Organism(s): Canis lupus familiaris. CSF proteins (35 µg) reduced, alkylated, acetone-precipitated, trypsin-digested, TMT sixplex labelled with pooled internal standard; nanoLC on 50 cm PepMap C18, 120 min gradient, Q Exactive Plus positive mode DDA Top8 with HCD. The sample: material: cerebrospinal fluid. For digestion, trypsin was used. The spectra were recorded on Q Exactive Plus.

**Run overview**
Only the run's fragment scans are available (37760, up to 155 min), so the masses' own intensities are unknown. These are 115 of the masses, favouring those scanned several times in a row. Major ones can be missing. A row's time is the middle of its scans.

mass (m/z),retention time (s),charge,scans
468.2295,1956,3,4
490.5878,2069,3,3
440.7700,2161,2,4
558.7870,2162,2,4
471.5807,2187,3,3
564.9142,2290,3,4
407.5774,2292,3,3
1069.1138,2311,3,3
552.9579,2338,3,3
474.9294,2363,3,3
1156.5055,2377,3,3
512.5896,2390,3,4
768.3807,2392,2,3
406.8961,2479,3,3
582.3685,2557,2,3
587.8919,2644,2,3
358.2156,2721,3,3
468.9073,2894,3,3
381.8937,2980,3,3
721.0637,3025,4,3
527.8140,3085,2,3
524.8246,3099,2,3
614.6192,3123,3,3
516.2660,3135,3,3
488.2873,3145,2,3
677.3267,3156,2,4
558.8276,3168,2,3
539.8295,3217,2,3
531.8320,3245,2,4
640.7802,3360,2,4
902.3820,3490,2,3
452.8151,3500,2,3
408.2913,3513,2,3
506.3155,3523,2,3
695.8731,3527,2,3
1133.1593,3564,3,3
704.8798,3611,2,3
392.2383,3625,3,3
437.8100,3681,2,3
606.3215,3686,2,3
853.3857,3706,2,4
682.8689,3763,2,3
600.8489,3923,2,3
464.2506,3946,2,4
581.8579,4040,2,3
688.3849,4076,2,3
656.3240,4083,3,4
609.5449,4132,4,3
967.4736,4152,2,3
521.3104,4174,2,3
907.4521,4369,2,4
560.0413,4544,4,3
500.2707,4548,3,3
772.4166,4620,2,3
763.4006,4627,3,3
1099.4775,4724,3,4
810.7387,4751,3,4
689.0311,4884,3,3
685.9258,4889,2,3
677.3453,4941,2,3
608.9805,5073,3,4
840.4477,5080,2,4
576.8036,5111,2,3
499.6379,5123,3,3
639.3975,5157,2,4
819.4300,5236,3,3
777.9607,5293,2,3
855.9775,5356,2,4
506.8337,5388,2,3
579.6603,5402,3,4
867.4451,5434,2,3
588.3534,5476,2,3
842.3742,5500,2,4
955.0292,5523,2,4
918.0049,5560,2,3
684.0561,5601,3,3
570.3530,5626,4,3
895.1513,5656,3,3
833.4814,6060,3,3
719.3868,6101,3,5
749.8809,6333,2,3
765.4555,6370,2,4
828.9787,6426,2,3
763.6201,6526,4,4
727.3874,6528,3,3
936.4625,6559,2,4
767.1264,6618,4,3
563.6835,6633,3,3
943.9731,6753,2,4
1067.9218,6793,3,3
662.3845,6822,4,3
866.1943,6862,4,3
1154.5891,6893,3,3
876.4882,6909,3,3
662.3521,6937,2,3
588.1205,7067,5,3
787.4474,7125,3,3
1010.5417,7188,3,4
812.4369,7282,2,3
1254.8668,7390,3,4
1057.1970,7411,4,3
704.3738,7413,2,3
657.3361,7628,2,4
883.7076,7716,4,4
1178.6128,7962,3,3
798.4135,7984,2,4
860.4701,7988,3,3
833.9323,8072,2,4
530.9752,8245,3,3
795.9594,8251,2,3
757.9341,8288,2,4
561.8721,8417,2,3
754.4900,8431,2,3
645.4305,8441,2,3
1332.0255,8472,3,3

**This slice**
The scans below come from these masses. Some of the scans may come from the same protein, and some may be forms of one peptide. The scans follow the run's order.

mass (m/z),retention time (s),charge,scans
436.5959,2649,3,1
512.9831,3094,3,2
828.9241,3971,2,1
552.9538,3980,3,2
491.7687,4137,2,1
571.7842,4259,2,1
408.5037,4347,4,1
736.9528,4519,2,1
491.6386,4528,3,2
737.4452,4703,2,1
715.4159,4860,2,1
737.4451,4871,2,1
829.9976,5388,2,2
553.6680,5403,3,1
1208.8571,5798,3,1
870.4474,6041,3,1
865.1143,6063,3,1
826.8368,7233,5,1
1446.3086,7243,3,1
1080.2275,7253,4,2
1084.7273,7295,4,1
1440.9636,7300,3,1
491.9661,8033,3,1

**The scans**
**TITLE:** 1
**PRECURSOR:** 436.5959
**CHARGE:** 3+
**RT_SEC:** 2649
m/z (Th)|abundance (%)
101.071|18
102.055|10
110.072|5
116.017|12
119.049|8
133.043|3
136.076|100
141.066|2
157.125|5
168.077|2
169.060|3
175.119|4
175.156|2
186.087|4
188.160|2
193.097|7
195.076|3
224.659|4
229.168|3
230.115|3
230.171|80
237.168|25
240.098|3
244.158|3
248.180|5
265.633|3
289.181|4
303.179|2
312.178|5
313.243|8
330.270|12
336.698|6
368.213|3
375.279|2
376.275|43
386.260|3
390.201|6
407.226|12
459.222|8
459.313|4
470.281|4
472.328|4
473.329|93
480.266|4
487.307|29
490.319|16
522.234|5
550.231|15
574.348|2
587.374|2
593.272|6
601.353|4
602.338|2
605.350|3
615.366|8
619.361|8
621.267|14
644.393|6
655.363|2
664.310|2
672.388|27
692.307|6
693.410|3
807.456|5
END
Marked peaks:
  101.071 immonium Q
  102.055 immonium E
  136.076 immonium Y
  186.087 int QG
  230.171 tag ion
  237.168 y2²⁺
  244.158 b2²⁺
  330.270 a1
  336.698 b4²⁺
  376.275 y1
  459.313 a2
  470.281 b2-NH3
  473.329 y2
  487.307 b2
  587.374 a3
  615.366 b3
  619.361 y3-NH3
  644.393 a4
  655.363 b4-NH3
  672.388 b4
  693.410 y4
Match: K[+229.1629]EQGYPK[+229.1629]
Assignment confidence: 45%
Alternative assignments: [+229.1629]-KEQGYPK[+229.1629] (5%)
Same sequence; the site is what is uncertain.
Source protein: Hemopexin (HPX, A0A8C0T7L3), if the peptide is right

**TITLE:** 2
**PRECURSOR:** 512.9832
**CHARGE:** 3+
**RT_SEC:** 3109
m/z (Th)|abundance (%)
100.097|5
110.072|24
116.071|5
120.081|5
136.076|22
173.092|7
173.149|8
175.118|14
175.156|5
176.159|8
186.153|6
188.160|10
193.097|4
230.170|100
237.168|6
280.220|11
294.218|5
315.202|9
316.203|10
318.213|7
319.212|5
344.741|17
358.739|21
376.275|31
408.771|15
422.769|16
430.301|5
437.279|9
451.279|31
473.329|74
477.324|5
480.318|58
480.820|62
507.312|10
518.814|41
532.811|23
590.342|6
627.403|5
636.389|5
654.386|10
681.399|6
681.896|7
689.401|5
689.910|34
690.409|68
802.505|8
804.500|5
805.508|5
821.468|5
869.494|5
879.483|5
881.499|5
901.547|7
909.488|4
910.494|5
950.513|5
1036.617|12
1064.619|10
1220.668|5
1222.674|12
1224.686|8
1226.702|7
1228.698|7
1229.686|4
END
Marked peaks:
  136.076 immonium Y
  230.170 tag ion
  237.168 y2²⁺
  294.218 b1²⁺
  358.739 b2²⁺
  376.275 y1
  422.769 b3²⁺
  451.279 b4²⁺
  473.329 y2
  507.312 precursor-NH3³⁺
  532.811 b5²⁺
  636.389 y3
  821.468 y5
  901.547 b4
  950.513 y6
  1036.617 a5
  1064.619 b5
Match: [+229.1629]-K[+229.1629]EQGYPK[+229.1629]
Assignment confidence: 99%
Alternative assignments: none
Source protein: Hemopexin (HPX, A0A8C0T7L3)

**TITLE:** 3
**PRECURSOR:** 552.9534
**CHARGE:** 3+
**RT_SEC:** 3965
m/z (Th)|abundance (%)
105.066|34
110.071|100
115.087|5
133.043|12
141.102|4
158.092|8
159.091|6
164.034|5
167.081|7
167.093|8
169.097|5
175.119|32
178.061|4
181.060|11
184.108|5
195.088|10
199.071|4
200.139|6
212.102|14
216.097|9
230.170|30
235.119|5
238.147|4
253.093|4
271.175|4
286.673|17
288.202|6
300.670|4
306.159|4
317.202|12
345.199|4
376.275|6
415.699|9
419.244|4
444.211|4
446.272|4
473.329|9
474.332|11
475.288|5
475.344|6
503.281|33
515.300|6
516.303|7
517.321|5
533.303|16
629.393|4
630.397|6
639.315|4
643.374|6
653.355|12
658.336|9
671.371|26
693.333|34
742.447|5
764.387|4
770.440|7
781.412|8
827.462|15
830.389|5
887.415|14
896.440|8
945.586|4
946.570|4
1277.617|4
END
Marked peaks:
  110.071 immonium H
  133.043 immonium C(cam)
  141.102 int PA-CO
  158.092 y1-NH3
  159.091 immonium W
  167.093 int GH-CO
  169.097 int PA
  175.119 y1
  195.088 int GH
  230.170 tag ion
  271.175 y2-NH3
  288.202 y2
  317.202 b1
  415.699 y7²⁺
  444.211 y8²⁺
  446.272 y4
  475.288 a2
  503.281 b2
  533.303 y5
  643.374 a4
  653.355 b4-H2O
  671.371 b4
  693.333 y6
  742.447 a5
  770.440 b5
  827.462 b6
  830.389 y7
  887.415 y8
Match: [+229.1629]-SWPAVGHC[+57.0215]SSALR
Assignment confidence: 99%
Alternative assignments: none
Source protein: Hemopexin (HPX, A0A8C0T7L3)

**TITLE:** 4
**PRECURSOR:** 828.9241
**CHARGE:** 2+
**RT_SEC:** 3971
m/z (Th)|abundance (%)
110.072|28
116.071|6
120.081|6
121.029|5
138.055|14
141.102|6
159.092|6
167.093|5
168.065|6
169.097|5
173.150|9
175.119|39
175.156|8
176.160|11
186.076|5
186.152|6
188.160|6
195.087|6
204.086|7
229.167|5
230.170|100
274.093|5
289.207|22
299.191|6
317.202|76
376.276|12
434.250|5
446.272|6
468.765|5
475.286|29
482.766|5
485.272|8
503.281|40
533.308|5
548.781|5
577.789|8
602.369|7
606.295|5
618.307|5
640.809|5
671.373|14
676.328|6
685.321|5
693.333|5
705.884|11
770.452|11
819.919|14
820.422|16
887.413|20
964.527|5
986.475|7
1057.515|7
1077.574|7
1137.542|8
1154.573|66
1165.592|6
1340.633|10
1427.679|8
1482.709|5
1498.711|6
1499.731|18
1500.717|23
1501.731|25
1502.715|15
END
Same neutral mass as scan 3, in a different charge state and at about the same time. The peaks in common include scan 3's b2, b4, b5, y1, y4, y5, y6 and y8.
Marked peaks:
  110.072 immonium H
  141.102 int PA-CO
  159.092 immonium W
  167.093 int GH-CO
  169.097 int PA
  175.119 y1
  195.087 int GH
  230.170 tag ion
  289.207 a1
  317.202 b1
  446.272 y4
  475.286 a2
  482.766 b7²⁺
  485.272 b2-H2O
  503.281 b2
  533.308 y5
  577.789 y11²⁺
  606.295 b9²⁺
  640.809 b10-H2O²⁺
  671.373 b4
  676.328 b11-H2O²⁺
  685.321 b11²⁺
  693.333 y6
  770.452 b5
  819.919 precursor-H2O²⁺
  820.422 precursor-NH3²⁺
  887.413 y8
  964.527 b7
  986.475 y9
  1057.515 y10
  1137.542 y11-NH3
  1154.573 y11
  1340.633 y12
  1482.709 b12
Match: [+229.1629]-SWPAVGHC[+57.0215]SSALR
Assignment confidence: 99%
Alternative assignments: none
Source protein: Hemopexin (HPX, A0A8C0T7L3)

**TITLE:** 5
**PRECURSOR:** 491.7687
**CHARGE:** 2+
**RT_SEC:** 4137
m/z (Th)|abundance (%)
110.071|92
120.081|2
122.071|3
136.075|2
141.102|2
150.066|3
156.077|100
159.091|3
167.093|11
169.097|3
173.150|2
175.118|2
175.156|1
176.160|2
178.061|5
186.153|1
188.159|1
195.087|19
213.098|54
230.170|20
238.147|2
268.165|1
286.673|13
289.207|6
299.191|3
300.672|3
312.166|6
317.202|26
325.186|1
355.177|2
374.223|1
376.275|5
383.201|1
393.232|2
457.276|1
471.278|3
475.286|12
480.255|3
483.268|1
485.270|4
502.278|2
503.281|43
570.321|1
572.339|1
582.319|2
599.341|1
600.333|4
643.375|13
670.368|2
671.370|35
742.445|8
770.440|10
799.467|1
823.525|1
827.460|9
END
Relative to scan 4, the neutral mass is about 674.31 Da lighter. The peaks in common include that scan's b1, b2, b4 and b5. Shifted by that mass: that scan's y8 to 213.098 (y2 here), y9 to 312.166 (y3 here), y10 to 383.201 (y4 here), y11 to 480.255 (y5 here).
Marked peaks:
  110.071 immonium H
  141.102 int PA-CO
  156.077 y1
  159.091 immonium W
  169.097 int PA
  195.087 y2-H2O
  213.098 y2
  230.170 tag ion
  268.165 int PAV
  289.207 a1
  312.166 y3
  317.202 b1
  325.186 int PAVG
  355.177 int WPA
  383.201 y4
  475.286 a2
  480.255 y5
  485.270 b2-H2O
  503.281 b2
  572.339 a3
  582.319 b3-H2O
  600.333 b3
  643.375 a4
  671.370 b4
  742.445 a5
  770.440 b5
  799.467 a6
  827.460 b6
Match: [+229.1629]-SWPAVGH
Assignment confidence: 99%
Alternative assignments: none
Source protein: Hemopexin (HPX, A0A8C0T7L3)

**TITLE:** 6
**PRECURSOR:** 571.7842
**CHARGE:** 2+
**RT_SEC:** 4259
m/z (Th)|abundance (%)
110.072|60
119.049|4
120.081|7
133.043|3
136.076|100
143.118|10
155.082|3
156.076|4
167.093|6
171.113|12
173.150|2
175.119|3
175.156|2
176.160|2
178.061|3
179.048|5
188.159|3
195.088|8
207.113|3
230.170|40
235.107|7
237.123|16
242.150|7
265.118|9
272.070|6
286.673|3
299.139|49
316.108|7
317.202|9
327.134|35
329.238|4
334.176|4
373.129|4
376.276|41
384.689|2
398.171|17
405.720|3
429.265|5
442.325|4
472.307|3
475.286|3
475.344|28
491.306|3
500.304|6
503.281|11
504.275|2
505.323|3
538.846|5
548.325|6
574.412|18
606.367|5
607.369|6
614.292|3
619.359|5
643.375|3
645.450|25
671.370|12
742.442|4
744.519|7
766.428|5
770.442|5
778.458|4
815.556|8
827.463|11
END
Against scan 5, the neutral mass is about 160.03 Da heavier. Recurring here: that scan's b1, b2, b4, b5 and b6. Moved by the same mass: scan 5's y1 to 316.108 (y2 here), y2 to 373.129 (y3 here).
Marked peaks:
  110.072 immonium H
  133.043 immonium C(cam)
  179.048 y1
  230.170 tag ion
  316.108 y2
  317.202 b1
  373.129 y3
  475.286 a2
  503.281 b2
  643.375 a4
  671.370 b4
  742.442 a5
  770.442 b5
  827.463 b6
Match: [+229.1629]-SWPAVGHC[+57.0215]
Assignment confidence: 65%
Alternative assignments: none
Source protein: Hemopexin (HPX, A0A8C0T7L3), if the peptide is right

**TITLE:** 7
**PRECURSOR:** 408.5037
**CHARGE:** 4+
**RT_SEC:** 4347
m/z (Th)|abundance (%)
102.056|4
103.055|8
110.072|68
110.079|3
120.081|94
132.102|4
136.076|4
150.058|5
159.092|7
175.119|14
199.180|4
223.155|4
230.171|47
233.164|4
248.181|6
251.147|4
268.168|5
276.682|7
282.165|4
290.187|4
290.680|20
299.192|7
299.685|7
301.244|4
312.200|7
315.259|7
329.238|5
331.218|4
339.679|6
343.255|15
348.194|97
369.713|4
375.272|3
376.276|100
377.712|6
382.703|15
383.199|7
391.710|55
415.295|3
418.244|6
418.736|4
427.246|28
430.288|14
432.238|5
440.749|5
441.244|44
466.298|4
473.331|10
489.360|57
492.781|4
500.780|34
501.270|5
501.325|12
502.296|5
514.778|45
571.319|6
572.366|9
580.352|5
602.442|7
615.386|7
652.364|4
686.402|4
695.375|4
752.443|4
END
Marked peaks:
  110.072 immonium H
  120.081 immonium F
  230.171 tag ion
  282.165 b3-NH3²⁺
  290.680 b3²⁺
  339.679 b4-NH3²⁺
  348.194 b4²⁺
  376.276 y1
  382.703 b5-H2O²⁺
  383.199 b5-NH3²⁺
  391.710 b5²⁺
  415.295 a2
  432.238 b6-H2O²⁺
  441.244 b6²⁺
  489.360 y2
  514.778 b7²⁺
  571.319 b8²⁺
  580.352 b3
  602.442 y3
  695.375 b4
Match: [+229.1629]-RGHN[+0.9840]SVFLLK[+229.1629] picked at isotope +1
Assignment confidence: 90%
Alternative assignments: none
Source protein: Hemopexin (HPX, A0A8C0T7L3)

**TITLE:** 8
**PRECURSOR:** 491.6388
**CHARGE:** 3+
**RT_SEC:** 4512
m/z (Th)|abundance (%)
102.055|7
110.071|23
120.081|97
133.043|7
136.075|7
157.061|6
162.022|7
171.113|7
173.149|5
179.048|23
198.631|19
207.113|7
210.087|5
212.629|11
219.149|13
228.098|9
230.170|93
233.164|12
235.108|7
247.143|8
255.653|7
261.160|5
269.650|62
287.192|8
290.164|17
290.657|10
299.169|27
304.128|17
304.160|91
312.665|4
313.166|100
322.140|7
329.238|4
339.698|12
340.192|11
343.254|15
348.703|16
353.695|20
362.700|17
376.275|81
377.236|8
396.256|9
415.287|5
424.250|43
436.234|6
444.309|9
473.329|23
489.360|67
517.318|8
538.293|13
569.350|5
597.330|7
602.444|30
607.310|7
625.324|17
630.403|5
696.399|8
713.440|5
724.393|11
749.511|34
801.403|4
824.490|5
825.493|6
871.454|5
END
Marked peaks:
  110.071 immonium H
  120.081 immonium F
  212.629 b2²⁺
  219.149 int VF-CO
  230.170 tag ion
  233.164 int FL-CO
  247.143 int VF
  261.160 int FL
  269.650 b3²⁺
  287.192 b1
  304.160 b4-H2O²⁺
  313.166 b4²⁺
  353.695 b5-H2O²⁺
  362.700 b5²⁺
  376.275 y1
  396.256 a2
  424.250 b2
  436.234 b6²⁺
  489.360 y2
  538.293 b3
  597.330 a4
  602.444 y3
  607.310 b4-H2O
  625.324 b4
  696.399 a5
  724.393 b5
  749.511 y4
  871.454 b6
Match: [+229.1629]-GHNSVFLLK[+229.1629]
Assignment confidence: 99%
Alternative assignments: none
Source protein: Hemopexin (HPX, A0A8C0T7L3)

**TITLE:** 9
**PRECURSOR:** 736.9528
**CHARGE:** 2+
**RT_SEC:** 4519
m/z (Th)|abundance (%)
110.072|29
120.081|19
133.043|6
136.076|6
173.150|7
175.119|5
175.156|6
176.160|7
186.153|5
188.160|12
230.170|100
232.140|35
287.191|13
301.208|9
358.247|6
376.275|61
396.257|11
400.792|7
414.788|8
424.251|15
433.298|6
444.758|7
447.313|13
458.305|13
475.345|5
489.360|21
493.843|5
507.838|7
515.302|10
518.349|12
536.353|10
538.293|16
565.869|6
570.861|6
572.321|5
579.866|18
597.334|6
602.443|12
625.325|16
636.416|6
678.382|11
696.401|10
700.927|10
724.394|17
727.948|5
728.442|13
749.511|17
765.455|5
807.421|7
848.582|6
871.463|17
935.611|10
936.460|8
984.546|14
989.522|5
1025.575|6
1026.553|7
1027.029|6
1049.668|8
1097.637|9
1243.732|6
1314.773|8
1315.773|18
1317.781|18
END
Same neutral mass as scan 8, at another charge and at about the same time. Shared peaks include scan 8's b3, b4, b5, b6, y1, y2, y3 and y4.
Marked peaks:
  110.072 immonium H
  120.081 immonium F
  230.170 tag ion
  287.191 b1
  376.275 y1
  396.257 a2
  424.251 b2
  489.360 y2
  538.293 b3
  597.334 a4
  602.443 y3
  625.325 b4
  696.401 a5
  724.394 b5
  727.948 precursor-H2O²⁺
  728.442 precursor-NH3²⁺
  749.511 y4
  848.582 y5
  871.463 b6
  935.611 y6
  984.546 b7
  1097.637 b8
Match: [+229.1629]-GHNSVFLLK[+229.1629]
Assignment confidence: 99%
Alternative assignments: none
Source protein: Hemopexin (HPX, A0A8C0T7L3)
Likely also present: [+229.1629]-K[+229.1629]QLSVGSIEEC[+57.0215]AAK[+229.1629], 3+, precursor 736.43. Ions: y2 447.313, y3 518.349, y4 678.382, y5 807.421, y6 936.460

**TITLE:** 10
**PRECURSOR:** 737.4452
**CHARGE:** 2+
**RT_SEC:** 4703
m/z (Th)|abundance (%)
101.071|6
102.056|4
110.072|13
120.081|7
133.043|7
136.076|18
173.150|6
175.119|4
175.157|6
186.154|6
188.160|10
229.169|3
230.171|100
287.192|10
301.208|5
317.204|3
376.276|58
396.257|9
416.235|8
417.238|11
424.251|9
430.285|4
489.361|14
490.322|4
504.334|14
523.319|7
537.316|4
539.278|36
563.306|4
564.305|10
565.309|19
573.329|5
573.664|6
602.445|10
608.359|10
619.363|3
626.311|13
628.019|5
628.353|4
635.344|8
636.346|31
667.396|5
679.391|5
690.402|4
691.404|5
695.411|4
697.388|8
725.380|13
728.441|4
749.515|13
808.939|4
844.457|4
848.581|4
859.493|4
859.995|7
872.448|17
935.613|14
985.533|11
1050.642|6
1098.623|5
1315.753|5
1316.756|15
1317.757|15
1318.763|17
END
Relative to scan 8, this peptide measures about 0.98 Da heavier. Shared peaks include scan 8's b1, b2, y1, y2, y3 and y4. Moved by the same mass: that scan's b3 to 539.278, b4 to 626.311, b5 to 725.380, b6 to 872.448.
Marked peaks:
  110.072 immonium H
  120.081 immonium F
  230.171 tag ion
  287.192 b1
  376.276 y1
  396.257 a2
  424.251 b2
  489.361 y2
  539.278 b3
  602.445 y3
  626.311 b4
  697.388 a5
  725.380 b5
  728.441 precursor-H2O²⁺
  749.515 y4
  844.457 a6
  848.581 y5
  872.448 b6
  935.613 y6
  985.533 b7
  1050.642 y7
  1098.623 b8
Match: [+229.1629]-GHN[+0.9840]SVFLLK[+229.1629]
Assignment confidence: 99%
Alternative assignments: none
Source protein: Hemopexin (HPX, A0A8C0T7L3)

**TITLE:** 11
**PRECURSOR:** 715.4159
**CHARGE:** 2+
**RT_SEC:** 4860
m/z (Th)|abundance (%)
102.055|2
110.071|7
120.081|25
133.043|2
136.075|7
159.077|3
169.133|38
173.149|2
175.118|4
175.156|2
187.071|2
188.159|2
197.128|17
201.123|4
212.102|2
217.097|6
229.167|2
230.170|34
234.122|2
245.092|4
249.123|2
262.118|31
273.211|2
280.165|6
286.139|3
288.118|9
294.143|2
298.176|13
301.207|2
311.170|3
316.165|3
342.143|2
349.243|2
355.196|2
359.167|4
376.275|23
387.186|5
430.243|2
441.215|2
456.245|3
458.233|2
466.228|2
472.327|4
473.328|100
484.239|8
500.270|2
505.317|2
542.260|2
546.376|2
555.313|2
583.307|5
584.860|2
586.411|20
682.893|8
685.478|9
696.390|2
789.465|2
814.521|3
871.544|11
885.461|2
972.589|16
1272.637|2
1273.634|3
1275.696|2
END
Marked peaks:
  102.055 immonium E
  120.081 immonium F
  159.077 int TG
  169.133 int PV-CO
  187.071 int GE
  197.128 int PV
  201.123 int VT
  212.102 int NP
  230.170 tag ion
  234.122 a2
  245.092 b2-NH3
  262.118 b2
  280.165 int PVT-H2O
  286.139 int GEV
  288.118 int TGE
  298.176 int PVT
  311.170 int NPV
  342.143 b3-NH3
  355.196 int PVTG
  359.167 b3
  376.275 y1
  387.186 int VTGE
  430.243 a4
  441.215 b4-NH3
  458.233 b4
  473.328 y2
  484.239 int PVTGE
  542.260 b5-NH3
  583.307 int PVTGEV
  584.860 y9²⁺
  586.411 y3
  685.478 y4
  814.521 y5
  871.544 y6
  972.589 y7
Match: FNPVTGEVLPK[+229.1629]
Assignment confidence: 99%
Alternative assignments: none
Source protein: Hemopexin (HPX, A0A8C0T7L3)

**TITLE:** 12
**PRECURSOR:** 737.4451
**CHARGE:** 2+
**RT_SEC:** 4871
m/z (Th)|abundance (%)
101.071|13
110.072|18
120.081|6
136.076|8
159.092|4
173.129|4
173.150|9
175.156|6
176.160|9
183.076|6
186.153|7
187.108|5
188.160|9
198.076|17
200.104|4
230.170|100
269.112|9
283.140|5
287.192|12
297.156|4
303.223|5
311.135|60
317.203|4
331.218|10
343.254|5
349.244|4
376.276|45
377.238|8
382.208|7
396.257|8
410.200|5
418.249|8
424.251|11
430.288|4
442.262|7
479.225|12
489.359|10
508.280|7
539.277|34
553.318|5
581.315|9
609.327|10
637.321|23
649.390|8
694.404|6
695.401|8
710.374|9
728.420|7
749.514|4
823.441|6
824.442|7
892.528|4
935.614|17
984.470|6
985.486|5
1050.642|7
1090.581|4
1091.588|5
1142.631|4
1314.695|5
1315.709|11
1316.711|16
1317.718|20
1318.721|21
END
Same precursor as scan 10, but 3 min later. Shared peaks include scan 10's b1, b2, b3, y1, y2, y4, y6 and y7.
Marked peaks:
  110.072 immonium H
  120.081 immonium F
  230.170 tag ion
  287.192 b1
  376.276 y1
  396.257 a2
  424.251 b2
  489.359 y2
  539.277 b3
  749.514 y4
  935.614 y6
  1050.642 y7
Match: [+229.1629]-GHN[+0.9840]SVFLLK[+229.1629]
Assignment confidence: 99%
Alternative assignments: none
Source protein: Hemopexin (HPX, A0A8C0T7L3)

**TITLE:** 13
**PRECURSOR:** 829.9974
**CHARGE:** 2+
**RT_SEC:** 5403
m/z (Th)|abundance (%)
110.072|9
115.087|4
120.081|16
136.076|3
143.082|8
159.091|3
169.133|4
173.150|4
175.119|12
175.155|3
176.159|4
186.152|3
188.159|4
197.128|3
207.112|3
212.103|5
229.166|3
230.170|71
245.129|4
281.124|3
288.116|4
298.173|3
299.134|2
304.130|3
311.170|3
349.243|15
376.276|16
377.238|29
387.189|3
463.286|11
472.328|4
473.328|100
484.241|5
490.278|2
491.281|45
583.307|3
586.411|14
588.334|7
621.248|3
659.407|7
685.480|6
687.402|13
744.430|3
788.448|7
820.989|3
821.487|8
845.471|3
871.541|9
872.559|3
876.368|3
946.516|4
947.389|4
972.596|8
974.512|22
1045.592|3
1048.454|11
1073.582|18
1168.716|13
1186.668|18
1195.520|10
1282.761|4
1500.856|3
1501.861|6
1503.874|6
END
Compared with scan 11, the neutral mass is about 229.16 Da heavier. Recurring here: that scan's y1, y2, y3, y4, y6 and y7. Moved by the same mass: scan 11's b2 to 491.281, b3 to 588.334, b4 to 687.402.
Marked peaks:
  120.081 immonium F
  169.133 int PV-CO
  197.128 int PV
  212.103 int NP
  230.170 tag ion
  288.116 int TGE
  298.173 int PVT
  311.170 int NPV
  349.243 a1
  376.276 y1
  377.238 b1
  387.189 int VTGE
  463.286 a2
  473.328 y2
  484.241 int PVTGE
  491.281 b2
  583.307 int PVTGEV
  586.411 y3
  588.334 b3
  659.407 a4
  685.480 y4
  687.402 b4
  788.448 b5
  820.989 precursor-H2O²⁺
  821.487 precursor-NH3²⁺
  845.471 b6
  871.541 y6
  946.516 a7
  972.596 y7
  974.512 b7
  1045.592 a8
  1073.582 b8
  1168.716 y9
  1186.668 b9
  1282.761 y10
Match: [+229.1629]-FNPVTGEVLPK[+229.1629]
Assignment confidence: 99%
Alternative assignments: none
Source protein: Hemopexin (HPX, A0A8C0T7L3)

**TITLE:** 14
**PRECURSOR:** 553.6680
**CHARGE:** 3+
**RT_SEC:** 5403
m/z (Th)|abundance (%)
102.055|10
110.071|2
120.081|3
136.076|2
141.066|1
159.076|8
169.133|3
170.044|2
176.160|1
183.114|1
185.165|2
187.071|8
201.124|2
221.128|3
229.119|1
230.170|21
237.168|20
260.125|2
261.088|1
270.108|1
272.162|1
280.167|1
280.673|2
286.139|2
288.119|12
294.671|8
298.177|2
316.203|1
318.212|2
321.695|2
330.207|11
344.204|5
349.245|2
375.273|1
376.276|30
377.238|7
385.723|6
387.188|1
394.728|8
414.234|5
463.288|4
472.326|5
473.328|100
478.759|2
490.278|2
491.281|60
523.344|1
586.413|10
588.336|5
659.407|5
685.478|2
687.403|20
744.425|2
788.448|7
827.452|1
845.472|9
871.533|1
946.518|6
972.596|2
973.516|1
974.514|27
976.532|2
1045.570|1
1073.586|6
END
The same neutral mass as scan 13, in a different charge state and at about the same time. Shared peaks include scan 13's b6, b7, b8, y1, y2, y3, y4 and y7.
Marked peaks:
  102.055 immonium E
  120.081 immonium F
  141.066 int TG-H2O
  159.076 int TG
  183.114 int VT-H2O
  187.071 int GE
  201.124 int VT
  229.119 int EV
  230.170 tag ion
  237.168 y2²⁺
  270.108 int TGE-H2O
  280.167 int PVT-H2O
  286.139 int GEV
  288.119 int TGE
  298.177 int PVT
  349.245 a1
  376.276 y1
  377.238 b1
  387.188 int VTGE
  463.288 a2
  473.328 y2
  491.281 b2
  586.413 y3
  588.336 b3
  659.407 a4
  685.478 y4
  687.403 b4
  788.448 b5
  845.472 b6
  946.518 a7
  972.596 y7
  974.514 b7
  1073.586 b8
Match: [+229.1629]-FNPVTGEVLPK[+229.1629]
Assignment confidence: 99%
Alternative assignments: none
Source protein: Hemopexin (HPX, A0A8C0T7L3)

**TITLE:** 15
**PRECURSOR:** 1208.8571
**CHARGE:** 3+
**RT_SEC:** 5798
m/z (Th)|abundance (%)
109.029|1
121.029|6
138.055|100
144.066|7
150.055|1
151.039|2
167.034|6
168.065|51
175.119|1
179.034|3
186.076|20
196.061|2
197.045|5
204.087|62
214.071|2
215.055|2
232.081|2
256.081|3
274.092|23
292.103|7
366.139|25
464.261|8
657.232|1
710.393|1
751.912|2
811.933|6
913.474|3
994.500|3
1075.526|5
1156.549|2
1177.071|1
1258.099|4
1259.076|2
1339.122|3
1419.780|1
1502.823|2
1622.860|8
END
Marked peaks:
  138.055 ox HexNAc fragment
  144.066 ox HexNAc fragment
  168.065 ox HexNAc-2H2O
  175.119 y1
  186.076 ox HexNAc-H2O
  204.087 ox HexNAc
  274.092 ox NeuAc-H2O
  292.103 ox NeuAc
  366.139 ox HexHexNAc
  464.261 y4
  657.232 ox HexHexNAcNeuAc
  710.393 Y0²⁺
  811.933 Y1²⁺
  913.474 Y2²⁺
  994.500 Y3²⁺
  1075.526 Y4²⁺
  1156.549 Y5²⁺
  1419.780 Y0
  1622.860 Y1
Match: [+229.1629]-N[+2204.7724]LTSPVDAAFR
Assignment confidence: 90%
Alternative assignments: none
Source protein: Hemopexin (HPX, A0A8C0T7L3)

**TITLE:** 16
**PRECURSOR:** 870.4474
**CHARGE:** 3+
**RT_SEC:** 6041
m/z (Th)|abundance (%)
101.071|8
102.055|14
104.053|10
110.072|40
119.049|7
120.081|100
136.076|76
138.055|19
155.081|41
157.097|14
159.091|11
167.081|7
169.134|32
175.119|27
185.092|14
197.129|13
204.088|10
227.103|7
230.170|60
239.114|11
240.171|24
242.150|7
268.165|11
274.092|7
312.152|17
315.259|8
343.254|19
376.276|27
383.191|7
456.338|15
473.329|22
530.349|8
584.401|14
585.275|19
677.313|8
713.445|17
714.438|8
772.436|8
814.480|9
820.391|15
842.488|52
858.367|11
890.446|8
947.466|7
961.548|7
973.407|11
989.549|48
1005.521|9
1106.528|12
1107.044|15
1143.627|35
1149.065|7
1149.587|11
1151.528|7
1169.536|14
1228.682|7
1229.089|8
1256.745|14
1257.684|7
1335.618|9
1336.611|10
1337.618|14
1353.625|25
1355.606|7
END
Marked peaks:
  101.071 immonium Q
  102.055 immonium E
  110.072 immonium H
  120.081 immonium F
  155.081 int PG
  157.097 int PS-CO
  167.081 int PS-H2O
  169.134 int PV-CO
  175.119 y1
  185.092 int PS
  197.129 int PV
  230.170 tag ion
  242.150 int LQ
  268.165 int PGI
  315.259 a1
  343.254 b1
  383.191 int PVDA
  456.338 b2
  584.401 b3
  585.275 y10²⁺
  677.313 y12²⁺
  713.445 b4
  842.488 b5
  973.407 y8
  989.549 b6
  1143.627 b8
  1151.528 y10-H2O
  1169.536 y10
  1335.618 y12-H2O
  1336.611 y12-NH3
  1337.618 y12-NH3 isotope
  1353.625 y12
Match: [+229.1629]-LLQEEFPGIPSPVDAAVEC[+57.0215]H[+15.9949]R
Assignment confidence: 55%
Alternative assignments: [+229.1629]-LLQEEFPGIPSP[+15.9949]VDAAVEC[+57.0215]HR (10%)
Same sequence; the site is what is uncertain.
Source protein: Hemopexin (HPX, A0A8C0T7L3), if the peptide is right

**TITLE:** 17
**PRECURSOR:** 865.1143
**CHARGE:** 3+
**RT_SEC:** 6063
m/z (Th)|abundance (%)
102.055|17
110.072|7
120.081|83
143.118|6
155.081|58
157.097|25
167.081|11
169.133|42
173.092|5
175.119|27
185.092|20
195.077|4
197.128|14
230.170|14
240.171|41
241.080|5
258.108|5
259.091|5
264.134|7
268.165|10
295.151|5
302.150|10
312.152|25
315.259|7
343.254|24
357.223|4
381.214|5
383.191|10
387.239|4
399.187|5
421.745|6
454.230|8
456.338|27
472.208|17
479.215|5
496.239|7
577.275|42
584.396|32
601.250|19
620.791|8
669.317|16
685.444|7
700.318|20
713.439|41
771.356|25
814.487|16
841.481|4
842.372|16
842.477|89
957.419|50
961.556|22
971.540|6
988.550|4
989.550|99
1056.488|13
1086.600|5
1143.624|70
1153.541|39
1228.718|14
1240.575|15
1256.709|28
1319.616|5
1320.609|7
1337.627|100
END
Marked peaks:
  102.055 immonium E
  110.072 immonium H
  120.081 immonium F
  155.081 int PG
  157.097 int PS-CO
  167.081 int PS-H2O
  169.133 int PV-CO
  175.119 y1
  185.092 int PS
  197.128 int PV
  230.170 tag ion
  241.080 int EE-H2O
  258.108 int QE
  259.091 int EE
  268.165 int PGI
  295.151 y2-NH3
  302.150 int FPG
  315.259 a1
  343.254 b1
  381.214 int PSPV
  383.191 int PVDA
  399.187 int SPVD
  454.230 int PVDAA
  456.338 b2
  472.208 y3
  479.215 y8²⁺
  496.239 int PSPVD
  577.275 y10²⁺
  584.396 b3
  601.250 y4
  620.791 y11²⁺
  669.317 y12²⁺
  685.444 a4
  700.318 y5
  713.439 b4
  771.356 y6
  814.487 a5
  842.477 b5
  957.419 y8
  961.556 a6
  971.540 b6-H2O
  989.550 b6
  1056.488 y9
  1086.600 b7
  1143.624 b8
  1153.541 y10
  1228.718 a9
  1240.575 y11
  1256.709 b9
  1319.616 y12-H2O
  1320.609 y12-NH3
  1337.627 y12
Match: [+229.1629]-LLQEEFPGIPSPVDAAVEC[+57.0215]HR
Assignment confidence: 99%
Alternative assignments: none
Source protein: Hemopexin (HPX, A0A8C0T7L3)

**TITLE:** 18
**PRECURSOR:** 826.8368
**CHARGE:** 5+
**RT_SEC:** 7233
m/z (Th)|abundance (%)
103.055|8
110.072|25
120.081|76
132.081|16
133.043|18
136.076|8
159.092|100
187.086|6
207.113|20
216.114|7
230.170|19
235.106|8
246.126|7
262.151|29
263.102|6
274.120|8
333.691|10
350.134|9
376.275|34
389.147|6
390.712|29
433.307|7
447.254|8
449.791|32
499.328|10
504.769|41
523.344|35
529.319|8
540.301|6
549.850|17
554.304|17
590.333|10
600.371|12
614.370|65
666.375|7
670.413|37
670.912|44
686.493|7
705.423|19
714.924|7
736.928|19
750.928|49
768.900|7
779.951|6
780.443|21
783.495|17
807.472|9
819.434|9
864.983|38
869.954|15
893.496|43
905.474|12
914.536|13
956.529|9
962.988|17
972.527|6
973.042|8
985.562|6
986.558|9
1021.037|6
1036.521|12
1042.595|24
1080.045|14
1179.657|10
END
Marked peaks:
  110.072 immonium H
  120.081 immonium F
  133.043 immonium C(cam)
  159.092 immonium W
  207.113 int SF-CO
  230.170 tag ion
  235.106 int SF
  246.126 int LC[+57.0215]-CO
  263.102 int FD
  274.120 int LC[+57.0215]
  350.134 int SFD
  376.275 y1
  389.147 int C[+57.0215]LD
  449.791 b4²⁺
  499.328 b5²⁺
  523.344 y2
  549.850 b6²⁺
  590.333 y8²⁺
  614.370 b7²⁺
  670.413 y3
  670.912 b8²⁺
  686.493 b2
  750.928 b9²⁺
  768.900 y11²⁺
  783.495 y4
  807.472 b10²⁺
  819.434 y12²⁺
  864.983 b11²⁺
  869.954 y13²⁺
  893.496 b12²⁺
  905.474 y14²⁺
  914.536 y5
  962.988 y15²⁺
  1021.037 b14-H2O²⁺
  1036.521 y16²⁺
  1042.595 y7
  1080.045 y17²⁺
  1179.657 y8
Match: [+229.1629]-VK[+229.1629]PDVTELC[+57.0215]LDGWSFDATTLDEHGAMLFFK[+229.1629]
Assignment confidence: 90%
Alternative assignments: none
Source protein: Hemopexin (HPX, A0A8C0T7L3)

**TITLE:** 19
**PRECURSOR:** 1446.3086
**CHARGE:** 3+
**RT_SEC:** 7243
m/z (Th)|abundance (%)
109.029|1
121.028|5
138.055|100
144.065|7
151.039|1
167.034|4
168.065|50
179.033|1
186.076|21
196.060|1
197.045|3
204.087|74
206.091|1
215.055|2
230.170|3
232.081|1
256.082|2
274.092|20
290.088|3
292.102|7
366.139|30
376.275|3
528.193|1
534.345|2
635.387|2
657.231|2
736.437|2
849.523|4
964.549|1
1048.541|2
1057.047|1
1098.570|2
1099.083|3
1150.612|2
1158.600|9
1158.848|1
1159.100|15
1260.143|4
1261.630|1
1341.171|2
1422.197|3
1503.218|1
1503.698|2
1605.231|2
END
Marked peaks:
  138.055 ox HexNAc fragment
  144.065 ox HexNAc fragment
  168.065 ox HexNAc-2H2O
  186.076 ox HexNAc-H2O
  204.087 ox HexNAc
  230.170 tag ion
  366.139 ox HexHexNAc
  376.275 y1
  528.193 ox Hex2HexNAc
  534.345 y3
  635.387 y4
  736.437 y5
  849.523 y6
  964.549 y7
  1057.047 Y0²⁺
  1158.600 Y1²⁺
  1159.100 Y1²⁺ isotope
  1260.143 Y2²⁺
  1341.171 Y3²⁺
  1422.197 Y4²⁺
  1503.218 Y5²⁺
Match: [+229.1629]-GNQTWFWDLTTGTK[+229.1629] plus an N-glycan near 2223 Da; its composition is open, taking the precursor as the M+1 isotope peak
Assignment confidence: 90%
Alternative assignments: none
Source protein: Hemopexin (HPX, A0A8C0T7L3)

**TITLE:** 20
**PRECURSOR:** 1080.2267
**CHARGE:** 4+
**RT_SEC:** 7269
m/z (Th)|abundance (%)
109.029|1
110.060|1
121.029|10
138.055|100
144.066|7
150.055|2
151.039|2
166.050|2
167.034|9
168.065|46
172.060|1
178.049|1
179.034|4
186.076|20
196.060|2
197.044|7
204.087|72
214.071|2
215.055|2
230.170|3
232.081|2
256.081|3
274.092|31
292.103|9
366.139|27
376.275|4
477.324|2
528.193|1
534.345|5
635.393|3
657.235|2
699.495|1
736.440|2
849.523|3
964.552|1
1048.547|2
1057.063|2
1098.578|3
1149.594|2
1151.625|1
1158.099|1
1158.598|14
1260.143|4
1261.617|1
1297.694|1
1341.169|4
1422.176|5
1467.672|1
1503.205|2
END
Marked peaks:
  138.055 ox HexNAc fragment
  144.066 ox HexNAc fragment
  168.065 ox HexNAc-2H2O
  186.076 ox HexNAc-H2O
  204.087 ox HexNAc
  230.170 tag ion
  274.092 ox NeuAc-H2O
  292.103 ox NeuAc
  366.139 ox HexHexNAc
  376.275 y1
  477.324 y2
  528.193 ox Hex2HexNAc
  534.345 y3
  635.393 y4
  657.235 ox HexHexNAcNeuAc
  736.440 y5
  849.523 y6
  964.552 y7
  1057.063 Y0²⁺
  1158.598 Y1²⁺
  1260.143 Y2²⁺
  1297.694 y9
  1341.169 Y3²⁺
  1503.205 Y5²⁺
Match: [+229.1629]-GN[+2204.7724]QTWFWDLTTGTK[+229.1629]
Assignment confidence: 90%
Alternative assignments: none
Source protein: Hemopexin (HPX, A0A8C0T7L3)

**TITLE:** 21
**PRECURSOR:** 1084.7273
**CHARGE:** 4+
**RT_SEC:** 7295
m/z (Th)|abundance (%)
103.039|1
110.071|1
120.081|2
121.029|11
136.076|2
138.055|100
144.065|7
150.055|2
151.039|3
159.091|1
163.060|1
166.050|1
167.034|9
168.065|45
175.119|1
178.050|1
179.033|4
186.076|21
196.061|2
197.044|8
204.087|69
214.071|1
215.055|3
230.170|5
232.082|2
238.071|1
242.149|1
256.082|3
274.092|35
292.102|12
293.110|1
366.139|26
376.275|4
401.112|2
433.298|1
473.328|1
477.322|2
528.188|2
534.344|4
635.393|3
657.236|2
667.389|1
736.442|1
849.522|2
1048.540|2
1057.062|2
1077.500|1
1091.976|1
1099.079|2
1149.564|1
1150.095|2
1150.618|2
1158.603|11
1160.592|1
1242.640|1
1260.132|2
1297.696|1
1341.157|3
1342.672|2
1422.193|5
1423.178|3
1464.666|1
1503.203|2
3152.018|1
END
Marked peaks:
  120.081 immonium F
  138.055 ox HexNAc fragment
  144.065 ox HexNAc fragment
  159.091 immonium W
  168.065 ox HexNAc-2H2O
  186.076 ox HexNAc-H2O
  204.087 ox HexNAc
  230.170 tag ion
  366.139 ox HexHexNAc
  376.275 y1
  477.322 y2
  528.188 ox Hex2HexNAc
  534.344 y3
  635.393 y4
  736.442 y5
  849.522 y6
  1057.062 Y0²⁺
  1149.564 b7
  1150.618 y8
  1158.603 Y1²⁺
  1260.132 Y2²⁺
  1297.696 y9
  1341.157 Y3²⁺
  1422.193 Y4²⁺
  1503.203 Y5²⁺
Match: [+229.1629]-GNQTWFWDLTTGTK[+229.1629] with an N-glycan of about 2223 Da, composition not settled
Assignment confidence: 90%
Alternative assignments: none
Source protein: Hemopexin (HPX, A0A8C0T7L3)

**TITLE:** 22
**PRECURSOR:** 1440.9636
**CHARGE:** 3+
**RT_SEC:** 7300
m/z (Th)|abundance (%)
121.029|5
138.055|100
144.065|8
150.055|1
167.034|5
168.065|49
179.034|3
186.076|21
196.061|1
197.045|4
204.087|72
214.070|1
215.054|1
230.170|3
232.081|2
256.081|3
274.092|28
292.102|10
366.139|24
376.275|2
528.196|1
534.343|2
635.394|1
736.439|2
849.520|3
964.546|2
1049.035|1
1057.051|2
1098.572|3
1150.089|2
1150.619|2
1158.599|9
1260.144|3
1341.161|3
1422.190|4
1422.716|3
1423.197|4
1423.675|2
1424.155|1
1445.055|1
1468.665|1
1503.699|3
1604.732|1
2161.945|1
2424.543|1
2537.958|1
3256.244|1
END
Marked peaks:
  138.055 ox HexNAc fragment
  144.065 ox HexNAc fragment
  168.065 ox HexNAc-2H2O
  186.076 ox HexNAc-H2O
  204.087 ox HexNAc
  230.170 tag ion
  274.092 ox NeuAc-H2O
  292.102 ox NeuAc
  366.139 ox HexHexNAc
  376.275 y1
  528.196 ox Hex2HexNAc
  534.343 y3
  635.394 y4
  736.439 y5
  849.520 y6
  964.546 y7
  1057.051 Y0²⁺
  1150.619 y8
  1158.599 Y1²⁺
  1260.144 Y2²⁺
  1341.161 Y3²⁺
  1422.190 Y4²⁺
Match: [+229.1629]-GNQTWFWDLTTGTK[+229.1629] carrying about 2206 Da of N-glycan of unsettled composition, taking the precursor as the M+2 isotope peak
Assignment confidence: 90%
Alternative assignments: none
Source protein: Hemopexin (HPX, A0A8C0T7L3)

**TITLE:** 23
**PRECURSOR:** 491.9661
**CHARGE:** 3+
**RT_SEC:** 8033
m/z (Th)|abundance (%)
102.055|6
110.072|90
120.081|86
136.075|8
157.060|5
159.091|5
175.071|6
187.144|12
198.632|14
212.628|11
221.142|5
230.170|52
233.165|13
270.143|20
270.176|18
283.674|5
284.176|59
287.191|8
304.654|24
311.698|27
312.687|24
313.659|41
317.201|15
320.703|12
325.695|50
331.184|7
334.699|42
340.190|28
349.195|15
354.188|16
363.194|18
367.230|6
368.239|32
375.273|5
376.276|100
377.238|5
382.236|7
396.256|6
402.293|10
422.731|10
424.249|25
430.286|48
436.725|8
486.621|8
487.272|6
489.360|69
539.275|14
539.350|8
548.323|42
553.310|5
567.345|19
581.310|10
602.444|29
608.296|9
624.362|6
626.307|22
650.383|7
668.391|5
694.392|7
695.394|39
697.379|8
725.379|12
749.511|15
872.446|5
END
The same neutral mass as scan 10, at another charge, but 56 min later. Recurring here: scan 10's b3, b4, b5, b6, y1, y2, y3 and y4.
Marked peaks:
  110.072 immonium H
  120.081 immonium F
  212.628 b2²⁺
  230.170 tag ion
  270.143 b3²⁺
  287.191 b1
  304.654 b4-H2O²⁺
  313.659 b4²⁺
  354.188 b5-H2O²⁺
  363.194 b5²⁺
  376.276 y1
  396.256 a2
  424.249 b2
  436.725 b6²⁺
  489.360 y2
  539.275 b3
  602.444 y3
  608.296 b4-H2O
  626.307 b4
  697.379 a5
  725.379 b5
  749.511 y4
  872.446 b6
Match: [+229.1629]-GHN[+0.9840]SVFLLK[+229.1629]
Assignment confidence: 99%
Alternative assignments: none
Source protein: Hemopexin (HPX, A0A8C0T7L3)

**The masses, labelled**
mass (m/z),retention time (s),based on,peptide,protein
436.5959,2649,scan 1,K[+229.1629]EQGYPK[+229.1629] (only a guess),"HPX, if the peptide is right"
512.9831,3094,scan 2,[+229.1629]-K[+229.1629]EQGYPK[+229.1629],HPX
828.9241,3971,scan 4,[+229.1629]-SWPAVGHC[+57.0215]SSALR,HPX
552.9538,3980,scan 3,[+229.1629]-SWPAVGHC[+57.0215]SSALR,HPX
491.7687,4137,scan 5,[+229.1629]-SWPAVGH,HPX
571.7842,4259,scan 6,[+229.1629]-SWPAVGHC[+57.0215] (uncertain),"HPX, if the peptide is right"
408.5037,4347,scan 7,[+229.1629]-RGHN[+0.9840]SVFLLK[+229.1629] picked at isotope +1,HPX
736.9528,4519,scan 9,[+229.1629]-GHNSVFLLK[+229.1629],HPX
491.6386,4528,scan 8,[+229.1629]-GHNSVFLLK[+229.1629],HPX
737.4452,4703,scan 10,[+229.1629]-GHN[+0.9840]SVFLLK[+229.1629],HPX
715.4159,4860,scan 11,FNPVTGEVLPK[+229.1629],HPX
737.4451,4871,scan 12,[+229.1629]-GHN[+0.9840]SVFLLK[+229.1629],HPX
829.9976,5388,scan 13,[+229.1629]-FNPVTGEVLPK[+229.1629],HPX
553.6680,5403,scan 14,[+229.1629]-FNPVTGEVLPK[+229.1629],HPX
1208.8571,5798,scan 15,[+229.1629]-N[+2204.7724]LTSPVDAAFR,HPX
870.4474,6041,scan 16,[+229.1629]-LLQEEFPGIPSPVDAAVEC[+57.0215]H[+15.9949]R (uncertain),"HPX, if the peptide is right"
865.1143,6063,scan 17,[+229.1629]-LLQEEFPGIPSPVDAAVEC[+57.0215]HR,HPX
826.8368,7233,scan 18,[+229.1629]-VK[+229.1629]PDVTELC[+57.0215]LDGWSFDATTLDEHGAMLFFK[+229.1629],HPX
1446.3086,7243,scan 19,"[+229.1629]-GNQTWFWDLTTGTK[+229.1629] carrying about 2223 Da of N-glycan of unsettled composition, taking the precursor as the M+1 isotope peak",HPX
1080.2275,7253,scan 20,[+229.1629]-GN[+2204.7724]QTWFWDLTTGTK[+229.1629],HPX
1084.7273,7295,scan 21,"[+229.1629]-GNQTWFWDLTTGTK[+229.1629] with an N-glycan of about 2223 Da, composition not settled",HPX
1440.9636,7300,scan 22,"[+229.1629]-GNQTWFWDLTTGTK[+229.1629], glycosylated (about 2206 Da of glycan, composition uncertain), taking the precursor as the M+2 isotope peak",HPX
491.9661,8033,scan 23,[+229.1629]-GHN[+0.9840]SVFLLK[+229.1629],HPX

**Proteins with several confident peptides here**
- Scans 2, 3, 4, 5, 7, 8, 9, 10, 11, 12, 13, 14, 15, 17, 18, 19, 20, 21, 22 and 23: 10 peptides of Hemopexin (HPX, A0A8C0T7L3). These scans cover residues 38-67, 88-108, 120-147, 160-173, 177-189 and 205-215 of its 458 residues. Scans 1, 6 and 16 may belong here too.